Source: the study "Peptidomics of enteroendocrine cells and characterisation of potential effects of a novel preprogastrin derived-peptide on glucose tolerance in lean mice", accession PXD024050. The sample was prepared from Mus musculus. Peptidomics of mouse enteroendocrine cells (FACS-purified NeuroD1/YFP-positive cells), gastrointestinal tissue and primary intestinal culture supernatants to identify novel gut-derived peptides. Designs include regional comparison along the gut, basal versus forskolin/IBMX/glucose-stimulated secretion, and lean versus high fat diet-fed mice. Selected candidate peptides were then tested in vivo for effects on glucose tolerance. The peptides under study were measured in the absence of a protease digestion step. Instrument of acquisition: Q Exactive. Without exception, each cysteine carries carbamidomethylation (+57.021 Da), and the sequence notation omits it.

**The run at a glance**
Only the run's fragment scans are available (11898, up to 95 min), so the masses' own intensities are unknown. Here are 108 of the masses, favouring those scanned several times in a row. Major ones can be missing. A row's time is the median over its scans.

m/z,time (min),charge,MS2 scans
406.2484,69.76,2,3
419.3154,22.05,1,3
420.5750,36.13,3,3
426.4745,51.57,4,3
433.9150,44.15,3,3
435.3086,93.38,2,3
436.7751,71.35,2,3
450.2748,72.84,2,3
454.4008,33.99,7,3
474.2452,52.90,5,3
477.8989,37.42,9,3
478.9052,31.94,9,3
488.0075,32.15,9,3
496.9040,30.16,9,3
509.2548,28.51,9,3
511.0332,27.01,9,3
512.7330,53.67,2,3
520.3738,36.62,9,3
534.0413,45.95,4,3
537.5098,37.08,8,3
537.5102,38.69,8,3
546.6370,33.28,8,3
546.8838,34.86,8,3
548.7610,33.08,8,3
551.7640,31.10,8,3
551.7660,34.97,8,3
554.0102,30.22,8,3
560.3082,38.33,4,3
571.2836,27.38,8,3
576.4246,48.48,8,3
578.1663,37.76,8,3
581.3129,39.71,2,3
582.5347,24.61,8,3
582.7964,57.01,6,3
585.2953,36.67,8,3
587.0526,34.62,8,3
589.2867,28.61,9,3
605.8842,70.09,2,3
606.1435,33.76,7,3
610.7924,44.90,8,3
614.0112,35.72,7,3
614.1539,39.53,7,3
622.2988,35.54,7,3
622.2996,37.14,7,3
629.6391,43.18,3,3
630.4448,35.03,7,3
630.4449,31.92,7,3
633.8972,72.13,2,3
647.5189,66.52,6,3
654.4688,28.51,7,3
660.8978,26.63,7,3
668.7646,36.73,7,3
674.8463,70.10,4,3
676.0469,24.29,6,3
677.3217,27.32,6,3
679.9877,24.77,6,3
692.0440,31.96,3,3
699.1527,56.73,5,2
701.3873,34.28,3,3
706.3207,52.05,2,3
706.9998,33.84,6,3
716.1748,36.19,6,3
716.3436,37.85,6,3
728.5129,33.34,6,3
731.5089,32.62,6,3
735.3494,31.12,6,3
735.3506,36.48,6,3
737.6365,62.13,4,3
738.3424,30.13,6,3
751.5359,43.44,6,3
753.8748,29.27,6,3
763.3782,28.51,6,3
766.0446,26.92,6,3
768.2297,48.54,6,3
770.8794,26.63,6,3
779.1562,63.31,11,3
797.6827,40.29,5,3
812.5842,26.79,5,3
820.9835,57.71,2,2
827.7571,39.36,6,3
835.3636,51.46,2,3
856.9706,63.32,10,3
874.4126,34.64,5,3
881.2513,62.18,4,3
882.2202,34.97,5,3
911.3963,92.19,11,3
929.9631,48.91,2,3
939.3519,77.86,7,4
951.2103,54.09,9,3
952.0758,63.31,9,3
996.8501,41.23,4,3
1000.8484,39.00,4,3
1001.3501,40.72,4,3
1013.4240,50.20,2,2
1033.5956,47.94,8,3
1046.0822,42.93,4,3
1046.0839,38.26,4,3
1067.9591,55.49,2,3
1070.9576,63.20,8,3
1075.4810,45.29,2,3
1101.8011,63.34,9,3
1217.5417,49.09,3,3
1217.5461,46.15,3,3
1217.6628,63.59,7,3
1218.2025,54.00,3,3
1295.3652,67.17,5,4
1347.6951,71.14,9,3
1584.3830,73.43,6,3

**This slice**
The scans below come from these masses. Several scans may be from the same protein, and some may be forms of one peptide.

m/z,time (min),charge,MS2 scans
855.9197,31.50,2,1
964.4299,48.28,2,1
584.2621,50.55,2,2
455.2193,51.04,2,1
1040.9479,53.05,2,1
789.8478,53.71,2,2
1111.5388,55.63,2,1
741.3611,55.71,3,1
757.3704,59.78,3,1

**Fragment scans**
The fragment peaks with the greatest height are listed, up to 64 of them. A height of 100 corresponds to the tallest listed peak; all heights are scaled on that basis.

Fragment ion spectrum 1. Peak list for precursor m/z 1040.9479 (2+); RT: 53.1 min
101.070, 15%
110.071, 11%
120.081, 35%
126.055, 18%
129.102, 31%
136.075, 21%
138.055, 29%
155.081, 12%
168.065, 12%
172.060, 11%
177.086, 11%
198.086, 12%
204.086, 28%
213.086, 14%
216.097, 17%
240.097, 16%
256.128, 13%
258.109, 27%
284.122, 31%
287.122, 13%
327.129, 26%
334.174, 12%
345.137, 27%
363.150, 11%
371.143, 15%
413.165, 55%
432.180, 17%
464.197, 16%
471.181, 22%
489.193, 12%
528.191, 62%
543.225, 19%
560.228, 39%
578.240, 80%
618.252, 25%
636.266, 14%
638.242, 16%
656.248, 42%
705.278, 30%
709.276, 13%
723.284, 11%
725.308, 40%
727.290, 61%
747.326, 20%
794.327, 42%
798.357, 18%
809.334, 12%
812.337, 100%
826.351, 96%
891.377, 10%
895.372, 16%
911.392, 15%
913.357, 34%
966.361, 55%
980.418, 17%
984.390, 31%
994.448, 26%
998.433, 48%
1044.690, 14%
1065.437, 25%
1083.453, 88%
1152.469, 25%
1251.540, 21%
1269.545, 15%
Match: EQPGEEDQAVSVSFGGTEGSA
ID confidence: 0.90
Alternatives: EQPGEDEQAVSVSFGGTEGSA (confidence 0.05)
Protein: Defensin, alpha, 42 (Defa42, D3YX03)
Peak labels, assuming the first:
m/z 812.337: y9
m/z 1083.453: b10
m/z 578.240: y7
m/z 528.191: PGEED internal
m/z 966.361: b9-H2O
m/z 413.165: PGEE internal
m/z 998.433: y11
m/z 656.248: PGEEDQ internal
m/z 794.327: y9-H2O
m/z 725.308: y8
m/z 560.228: y7-H2O
m/z 120.081: imm F
m/z 913.357: b8
m/z 984.390: b9
m/z 284.122: PGE internal
m/z 345.137: y4-H2O
m/z 258.109: b2
m/z 1065.437: b10-H2O
m/z 1152.469: b11-H2O
m/z 1251.540: b12-H2O
m/z 216.097: y3-H2O
m/z 980.418: y11-H2O
m/z 240.097: b2-H2O
m/z 464.197: y5
m/z 101.070: imm Q
m/z 911.392: y10
m/z 1269.545: b12
m/z 155.081: PG internal
m/z 334.174: VSF internal
m/z 363.150: y4
m/z 177.086: y2

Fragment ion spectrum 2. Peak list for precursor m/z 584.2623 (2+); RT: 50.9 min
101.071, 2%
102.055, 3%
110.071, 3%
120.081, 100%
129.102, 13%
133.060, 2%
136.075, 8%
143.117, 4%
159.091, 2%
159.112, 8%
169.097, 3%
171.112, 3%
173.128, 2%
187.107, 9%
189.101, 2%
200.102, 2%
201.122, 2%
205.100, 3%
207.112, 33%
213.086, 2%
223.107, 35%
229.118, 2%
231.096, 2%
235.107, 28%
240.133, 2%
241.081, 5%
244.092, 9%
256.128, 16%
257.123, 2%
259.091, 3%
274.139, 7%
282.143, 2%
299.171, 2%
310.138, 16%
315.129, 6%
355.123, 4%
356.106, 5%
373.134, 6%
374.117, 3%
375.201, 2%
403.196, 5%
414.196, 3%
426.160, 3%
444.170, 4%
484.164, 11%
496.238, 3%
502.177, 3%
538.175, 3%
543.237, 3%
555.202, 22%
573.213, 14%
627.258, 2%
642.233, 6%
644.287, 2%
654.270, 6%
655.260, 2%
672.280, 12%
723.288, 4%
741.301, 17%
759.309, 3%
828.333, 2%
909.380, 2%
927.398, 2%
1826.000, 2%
Match: EEDQAVSVSFG
ID confidence: 0.99
Protein: Defensin, alpha, 42 (Defa42, D3YX03) (or a close relative)
Peak labels:
m/z 120.081: imm F
m/z 223.107: y2
m/z 207.112: SF-CO internal
m/z 235.107: SF internal
m/z 555.202: b5-H2O
m/z 741.301: b7-H2O
m/z 256.128: SVS-H2O internal
m/z 310.138: y3
m/z 573.213: b5
m/z 672.280: b6
m/z 484.164: b4-H2O
m/z 187.107: VS internal
m/z 244.092: DQ internal
m/z 159.112: VS-CO internal
m/z 274.139: SVS internal
m/z 373.134: EDQ internal
m/z 315.129: DQA internal
m/z 654.270: b6-H2O
m/z 356.106: b3-H2O
m/z 241.081: b2-H2O
m/z 143.117: AV-CO internal
m/z 355.123: EDQ-H2O internal
m/z 444.170: EDQA internal
m/z 259.091: b2
m/z 414.196: DQAV internal
m/z 171.112: AV internal
m/z 169.097: VS-H2O internal
m/z 759.309: b7
m/z 502.177: b4
m/z 496.238: y5
m/z 374.117: b3
m/z 102.055: a1
m/z 655.260: b6-NH3
m/z 101.071: imm Q
m/z 299.171: QAV internal
m/z 644.287: a6
m/z 200.102: QA internal
m/z 927.398: b9-H2O
m/z 231.096: a2

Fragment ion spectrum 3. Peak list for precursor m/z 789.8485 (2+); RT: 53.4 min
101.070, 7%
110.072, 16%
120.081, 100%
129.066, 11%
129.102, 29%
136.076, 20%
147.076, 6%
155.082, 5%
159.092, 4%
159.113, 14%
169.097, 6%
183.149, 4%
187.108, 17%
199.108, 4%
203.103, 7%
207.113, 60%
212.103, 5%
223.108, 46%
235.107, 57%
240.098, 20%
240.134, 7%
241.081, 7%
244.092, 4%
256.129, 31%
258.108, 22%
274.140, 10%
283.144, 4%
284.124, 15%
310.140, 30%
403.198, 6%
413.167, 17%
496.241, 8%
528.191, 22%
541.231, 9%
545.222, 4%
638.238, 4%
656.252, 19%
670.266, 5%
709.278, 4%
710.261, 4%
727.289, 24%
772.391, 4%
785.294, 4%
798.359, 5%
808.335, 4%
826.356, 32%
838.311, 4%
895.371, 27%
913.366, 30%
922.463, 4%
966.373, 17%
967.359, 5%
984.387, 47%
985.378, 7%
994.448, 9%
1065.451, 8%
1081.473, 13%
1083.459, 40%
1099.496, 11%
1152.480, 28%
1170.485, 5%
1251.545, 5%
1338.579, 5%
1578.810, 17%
Compared with scan 2, the neutral mass is about 411.17 Da heavier. Shared peaks include scan 2's y2, y3 and y5. Shifted by that mass: that scan's b2 to 670.266 (b6 here), b3 to 785.294 (b7 here), b5 to 984.387 (b9 here), b6 to 1083.459 (b10 here), b7 to 1170.485 (b11 here).
Match: EQPGEEDQAVSVSFG
ID confidence: 0.99
Protein: Defensin, alpha, 42 (Defa42, D3YX03) (or a close relative)
Peak labels:
m/z 120.081: imm F
m/z 207.113: SF-CO internal
m/z 235.107: SF internal
m/z 984.387: b9
m/z 223.108: y2
m/z 1083.459: b10
m/z 256.129: SVS-H2O internal
m/z 310.140: y3
m/z 1152.480: b11-H2O
m/z 528.191: PGEED internal
m/z 258.108: b2
m/z 240.098: b2-H2O
m/z 656.252: PGEEDQ internal
m/z 187.108: VS internal
m/z 966.373: b9-H2O
m/z 413.167: PGEE internal
m/z 284.124: PGE internal
m/z 159.113: VS-CO internal
m/z 274.140: SVS internal
m/z 541.231: b5
m/z 1065.451: b10-H2O
m/z 496.241: y5
m/z 101.070: imm Q
m/z 241.081: b2-NH3
m/z 169.097: VS-H2O internal
m/z 1338.579: b13-H2O
m/z 670.266: b6
m/z 1170.485: b11
m/z 967.359: b9-NH3
m/z 1251.545: b12-H2O
m/z 155.082: PG internal
m/z 785.294: b7
m/z 244.092: DQ internal

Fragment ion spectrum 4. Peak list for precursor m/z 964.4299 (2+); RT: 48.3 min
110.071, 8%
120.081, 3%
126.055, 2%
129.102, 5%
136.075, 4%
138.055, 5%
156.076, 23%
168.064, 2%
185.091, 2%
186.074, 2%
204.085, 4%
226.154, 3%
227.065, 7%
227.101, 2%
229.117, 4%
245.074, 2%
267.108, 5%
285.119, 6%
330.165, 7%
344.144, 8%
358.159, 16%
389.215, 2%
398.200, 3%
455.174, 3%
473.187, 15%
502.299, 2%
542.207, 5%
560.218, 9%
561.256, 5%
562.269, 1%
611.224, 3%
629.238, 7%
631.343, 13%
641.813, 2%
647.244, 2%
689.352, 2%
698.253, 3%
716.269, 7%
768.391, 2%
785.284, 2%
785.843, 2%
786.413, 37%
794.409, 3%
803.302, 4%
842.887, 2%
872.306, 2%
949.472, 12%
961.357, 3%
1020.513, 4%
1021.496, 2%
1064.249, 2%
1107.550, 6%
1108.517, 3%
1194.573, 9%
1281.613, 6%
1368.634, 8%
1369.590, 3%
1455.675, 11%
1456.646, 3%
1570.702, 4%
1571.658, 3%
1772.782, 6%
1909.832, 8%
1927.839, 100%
Match: [Acetyl]-SDLDSSSSSAYPKYLEH
ID confidence: 0.99
Protein: ATP-dependent 6-phosphofructokinase, platelet type (Pfkp, Q9WUA3)
Peak labels:
m/z 1927.839: prec
m/z 786.413: y6
m/z 156.076: y1
m/z 358.159: b3
m/z 473.187: b4
m/z 631.343: PKYLE internal
m/z 949.472: y7
m/z 1455.675: y13
m/z 560.218: b5
m/z 1194.573: y10
m/z 110.071: imm H
m/z 1368.634: y12
m/z 344.144: DLD internal
m/z 330.165: a3
m/z 716.269: b7-H2O
m/z 629.238: b6-H2O
m/z 227.065: b2-H2O
m/z 1772.782: b16
m/z 1107.550: y9
m/z 1281.613: y11
m/z 285.119: y2
m/z 561.256: y4
m/z 542.207: b5-H2O
m/z 267.108: y2-H2O
m/z 136.075: imm Y
m/z 1020.513: y8
m/z 229.117: DL internal
m/z 803.302: b8-H2O
m/z 1570.702: y14
m/z 226.154: PK internal
m/z 398.200: y3
m/z 455.174: b4-H2O
m/z 961.357: b10-H2O
m/z 502.299: PKYL internal
m/z 389.215: YPK internal
m/z 647.244: b6
m/z 689.352: y5
m/z 245.074: b2
m/z 785.843: y14²⁺
m/z 768.391: y6-H2O

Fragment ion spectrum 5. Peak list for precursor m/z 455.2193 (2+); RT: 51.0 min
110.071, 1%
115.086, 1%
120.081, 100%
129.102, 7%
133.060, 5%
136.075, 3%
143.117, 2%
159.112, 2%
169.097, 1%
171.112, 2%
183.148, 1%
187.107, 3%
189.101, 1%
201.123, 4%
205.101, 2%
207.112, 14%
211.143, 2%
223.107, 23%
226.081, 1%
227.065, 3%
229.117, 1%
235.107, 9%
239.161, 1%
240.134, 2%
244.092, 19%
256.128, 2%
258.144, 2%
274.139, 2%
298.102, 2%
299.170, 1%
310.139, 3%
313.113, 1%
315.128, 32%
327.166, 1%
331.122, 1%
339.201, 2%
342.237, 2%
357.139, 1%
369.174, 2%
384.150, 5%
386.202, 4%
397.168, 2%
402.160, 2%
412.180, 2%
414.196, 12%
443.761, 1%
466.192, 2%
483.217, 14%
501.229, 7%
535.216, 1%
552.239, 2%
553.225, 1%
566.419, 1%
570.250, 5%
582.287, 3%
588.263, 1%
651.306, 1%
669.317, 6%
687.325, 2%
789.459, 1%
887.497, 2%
Against scan 2, the neutral mass is about 258.09 Da lighter. The peaks in common include that scan's y2 and y3. Moved by the same mass: scan 2's b4 to 244.092 (b2 here), b5 to 315.128 (b3 here), b6 to 414.196 (b4 here), b7 to 501.229 (b5 here).
Match: DQAVSVSFG
ID confidence: 0.95
Protein: Defensin, alpha, 42 (Defa42, D3YX03) (or a close relative)
Peak labels:
m/z 120.081: imm F
m/z 315.128: b3
m/z 223.107: y2
m/z 244.092: b2
m/z 207.112: SF-CO internal
m/z 483.217: b5-H2O
m/z 414.196: b4
m/z 235.107: SF internal
m/z 501.229: b5
m/z 669.317: b7-H2O
m/z 386.202: a4
m/z 187.107: VS internal
m/z 582.287: b6-H2O
m/z 227.065: b2-NH3
m/z 310.139: y3
m/z 256.128: SVS-H2O internal
m/z 274.139: SVS internal
m/z 143.117: AV-CO internal
m/z 240.134: AVS-H2O internal
m/z 298.102: b3-NH3
m/z 159.112: VS-CO internal
m/z 687.325: b7
m/z 171.112: AV internal
m/z 397.168: b4-NH3
m/z 258.144: AVS internal
m/z 226.081: b2-H2O
m/z 169.097: VS-H2O internal
m/z 299.170: QAV internal

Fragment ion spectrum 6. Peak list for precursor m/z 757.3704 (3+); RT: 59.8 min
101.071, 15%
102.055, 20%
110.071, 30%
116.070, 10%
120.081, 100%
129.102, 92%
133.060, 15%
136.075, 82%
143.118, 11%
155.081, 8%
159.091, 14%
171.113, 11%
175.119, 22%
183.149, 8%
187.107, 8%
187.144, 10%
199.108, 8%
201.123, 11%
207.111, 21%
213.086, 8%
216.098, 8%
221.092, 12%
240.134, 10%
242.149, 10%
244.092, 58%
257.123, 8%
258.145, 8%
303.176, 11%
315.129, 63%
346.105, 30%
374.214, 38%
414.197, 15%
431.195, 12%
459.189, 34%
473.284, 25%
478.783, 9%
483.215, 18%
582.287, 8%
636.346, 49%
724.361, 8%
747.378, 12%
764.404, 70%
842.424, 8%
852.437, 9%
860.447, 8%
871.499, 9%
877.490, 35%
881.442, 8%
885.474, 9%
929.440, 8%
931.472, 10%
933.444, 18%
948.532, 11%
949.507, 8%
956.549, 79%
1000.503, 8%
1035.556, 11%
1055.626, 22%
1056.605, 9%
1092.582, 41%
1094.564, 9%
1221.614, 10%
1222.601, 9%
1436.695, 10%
Relative to scan 5, this peptide measures about 1360.67 Da heavier. Shared peaks include that scan's b2, b3 and b4.
Match: DQAVSVSFGGTEGSALQYVAQR
ID confidence: 0.99
Protein: a variant or close relative of Defensin, alpha, 42 (Defa42, D3YX03)
Peak labels:
m/z 120.081: imm F
m/z 136.075: imm Y
m/z 764.404: y6
m/z 315.129: b3
m/z 244.092: b2
m/z 636.346: y5
m/z 1092.582: y10
m/z 374.214: y3
m/z 877.490: y7
m/z 473.284: y4
m/z 175.119: y1
m/z 102.055: imm E
m/z 483.215: b5-H2O
m/z 414.197: b4
m/z 101.071: imm Q
m/z 747.378: y6-NH3
m/z 948.532: y8
m/z 1035.556: y9
m/z 171.113: AV internal
m/z 303.176: y2
m/z 143.118: AV-CO internal
m/z 242.149: LQ internal
m/z 1221.614: y11
m/z 1436.695: y14
m/z 240.134: AVS-H2O internal
m/z 187.107: VS internal
m/z 258.145: AVS internal
m/z 582.287: b6-H2O
m/z 216.098: a2

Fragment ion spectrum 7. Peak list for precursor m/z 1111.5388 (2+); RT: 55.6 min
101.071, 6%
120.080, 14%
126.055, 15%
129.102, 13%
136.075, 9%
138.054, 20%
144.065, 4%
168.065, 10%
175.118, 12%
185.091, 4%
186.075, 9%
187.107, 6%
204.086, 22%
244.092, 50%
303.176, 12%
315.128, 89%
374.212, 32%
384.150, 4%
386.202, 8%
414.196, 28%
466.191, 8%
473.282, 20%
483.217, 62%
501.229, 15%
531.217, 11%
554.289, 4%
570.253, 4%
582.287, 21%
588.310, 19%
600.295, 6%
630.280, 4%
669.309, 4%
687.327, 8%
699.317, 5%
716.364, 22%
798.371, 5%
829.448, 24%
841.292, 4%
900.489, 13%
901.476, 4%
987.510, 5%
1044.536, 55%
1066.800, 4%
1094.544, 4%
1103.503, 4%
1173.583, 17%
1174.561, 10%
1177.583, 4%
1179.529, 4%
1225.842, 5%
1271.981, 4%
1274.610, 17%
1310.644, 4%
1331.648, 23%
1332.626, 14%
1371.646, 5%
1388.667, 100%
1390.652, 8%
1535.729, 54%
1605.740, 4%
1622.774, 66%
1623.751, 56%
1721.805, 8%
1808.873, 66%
Against scan 5, the neutral mass is about 1312.64 Da heavier. Shared peaks include scan 5's b2, b3, b4, b5 and b7. Moved by the same mass: scan 5's y2 to 1535.729 (y15 here), y3 to 1622.774 (y16 here).
Match: DQAVSVSFGGTEGSALQDVAQR
ID confidence: 0.99
Protein: Defensin, alpha, 42 (Defa42, D3YX03)
Peak labels:
m/z 1388.667: y14
m/z 315.128: b3
m/z 1808.873: y18
m/z 1622.774: y16
m/z 483.217: b5-H2O
m/z 1044.536: y10
m/z 1535.729: y15
m/z 244.092: b2
m/z 374.212: y3
m/z 414.196: b4
m/z 829.448: y7
m/z 1331.648: y13
m/z 716.364: y6
m/z 582.287: b6-H2O
m/z 473.282: y4
m/z 588.310: y5
m/z 1173.583: y11
m/z 501.229: b5
m/z 120.080: imm F
m/z 900.489: y8
m/z 175.118: y1
m/z 303.176: y2
m/z 687.327: b7
m/z 386.202: a4
m/z 600.295: b6
m/z 101.071: imm Q
m/z 187.107: VS internal
m/z 987.510: y9
m/z 1371.646: y14-NH3
m/z 669.309: b7-H2O
m/z 1605.740: y16-NH3

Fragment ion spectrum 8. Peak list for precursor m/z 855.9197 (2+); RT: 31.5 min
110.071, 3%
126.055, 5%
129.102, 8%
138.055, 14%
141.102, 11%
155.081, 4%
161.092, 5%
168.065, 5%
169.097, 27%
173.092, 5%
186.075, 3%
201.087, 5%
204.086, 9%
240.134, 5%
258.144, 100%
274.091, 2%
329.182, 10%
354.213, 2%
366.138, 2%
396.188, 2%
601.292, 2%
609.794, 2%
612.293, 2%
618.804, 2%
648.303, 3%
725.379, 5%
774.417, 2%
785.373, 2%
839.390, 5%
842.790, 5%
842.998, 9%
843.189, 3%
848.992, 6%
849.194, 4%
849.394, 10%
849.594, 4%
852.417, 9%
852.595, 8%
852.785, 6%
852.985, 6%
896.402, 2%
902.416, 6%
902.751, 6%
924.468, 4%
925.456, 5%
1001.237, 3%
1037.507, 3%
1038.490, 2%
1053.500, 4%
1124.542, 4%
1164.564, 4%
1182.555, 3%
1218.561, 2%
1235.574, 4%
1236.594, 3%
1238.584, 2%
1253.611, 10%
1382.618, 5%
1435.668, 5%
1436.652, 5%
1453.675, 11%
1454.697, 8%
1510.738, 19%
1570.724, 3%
Match: AEPGAKEELQANGSAPAA
ID confidence: 0.99
Protein: Myristoylated alanine-rich C-kinase substrate (Marcks, P26645)
Peak labels:
m/z 258.144: y3
m/z 169.097: AP internal
m/z 1510.738: y16
m/z 1453.675: b15
m/z 141.102: AP-CO internal
m/z 329.182: y4
m/z 240.134: y3-H2O
m/z 161.092: y2
m/z 1382.618: b14
m/z 173.092: a2
m/z 1436.652: b15-NH3
m/z 1435.668: b15-H2O
m/z 201.087: b2
m/z 925.456: b9
m/z 1053.500: b10
m/z 155.081: PG internal
m/z 1124.542: b11
m/z 648.303: b13²⁺
m/z 1238.584: b12
m/z 354.213: PGAK internal
m/z 612.293: PGAKEE internal

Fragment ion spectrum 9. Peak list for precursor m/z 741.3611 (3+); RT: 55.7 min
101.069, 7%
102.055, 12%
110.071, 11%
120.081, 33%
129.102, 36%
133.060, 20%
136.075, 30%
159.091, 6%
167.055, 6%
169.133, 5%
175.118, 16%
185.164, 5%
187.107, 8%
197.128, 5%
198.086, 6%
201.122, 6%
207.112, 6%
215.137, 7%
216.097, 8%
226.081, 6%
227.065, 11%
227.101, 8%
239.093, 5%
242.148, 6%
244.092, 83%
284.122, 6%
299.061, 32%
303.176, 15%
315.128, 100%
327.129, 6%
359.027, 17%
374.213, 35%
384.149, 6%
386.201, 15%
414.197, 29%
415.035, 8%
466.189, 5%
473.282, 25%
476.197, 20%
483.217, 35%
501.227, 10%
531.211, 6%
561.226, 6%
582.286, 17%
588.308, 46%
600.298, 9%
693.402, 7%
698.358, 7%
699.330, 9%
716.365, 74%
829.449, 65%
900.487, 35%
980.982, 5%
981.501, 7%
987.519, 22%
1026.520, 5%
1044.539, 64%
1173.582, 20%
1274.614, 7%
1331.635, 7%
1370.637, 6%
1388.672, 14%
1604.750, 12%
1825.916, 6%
The same neutral mass as scan 7, in a different charge state and at about the same time. Recurring here: scan 7's y5, y6, y7, y8, y9, y10, y11 and y14.
Match: DQAVSVSFGGTEGSALQDVAQR
ID confidence: 0.99
Protein: Defensin, alpha, 42 (Defa42, D3YX03)
Peak labels:
m/z 315.128: b3
m/z 244.092: b2
m/z 716.365: y6
m/z 829.449: y7
m/z 1044.539: y10
m/z 588.308: y5
m/z 483.217: b5-H2O
m/z 374.213: y3
m/z 900.487: y8
m/z 120.081: imm F
m/z 414.197: b4
m/z 473.282: y4
m/z 987.519: y9
m/z 1173.582: y11
m/z 582.286: b6-H2O
m/z 175.118: y1
m/z 386.201: a4
m/z 303.176: y2
m/z 1388.672: y14
m/z 1604.750: y16-H2O
m/z 102.055: imm E
m/z 227.065: b2-NH3
m/z 501.227: b5
m/z 600.298: b6
m/z 187.107: VS internal
m/z 216.097: a2
m/z 101.069: imm Q
m/z 698.358: y6-H2O
m/z 242.148: LQ internal
m/z 226.081: b2-H2O
m/z 1026.520: y10-H2O
m/z 980.982: y20-H2O²⁺

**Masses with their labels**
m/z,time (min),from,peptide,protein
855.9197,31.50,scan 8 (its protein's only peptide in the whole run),AEPGAKEELQANGSAPAA,Marcks (rests on one peptide)
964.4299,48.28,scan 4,[Acetyl]-SDLDSSSSSAYPKYLEH,Pfkp
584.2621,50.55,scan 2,EEDQAVSVSFG,Defa42 (or a close relative)
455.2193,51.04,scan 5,DQAVSVSFG,Defa42 (or a close relative)
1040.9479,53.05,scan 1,EQPGEEDQAVSVSFGGTEGSA,Defa42
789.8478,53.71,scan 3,EQPGEEDQAVSVSFG,Defa42 (or a close relative)
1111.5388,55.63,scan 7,DQAVSVSFGGTEGSALQDVAQR,Defa42
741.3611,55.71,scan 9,DQAVSVSFGGTEGSALQDVAQR,Defa42
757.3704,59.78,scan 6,DQAVSVSFGGTEGSALQYVAQR,a variant or close relative of Defa42

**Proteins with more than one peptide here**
- Scans 1, 2, 3, 5, 6, 7 and 9: 6 peptides of Defensin, alpha, 42 (Defa42, D3YX03) or of its close relatives.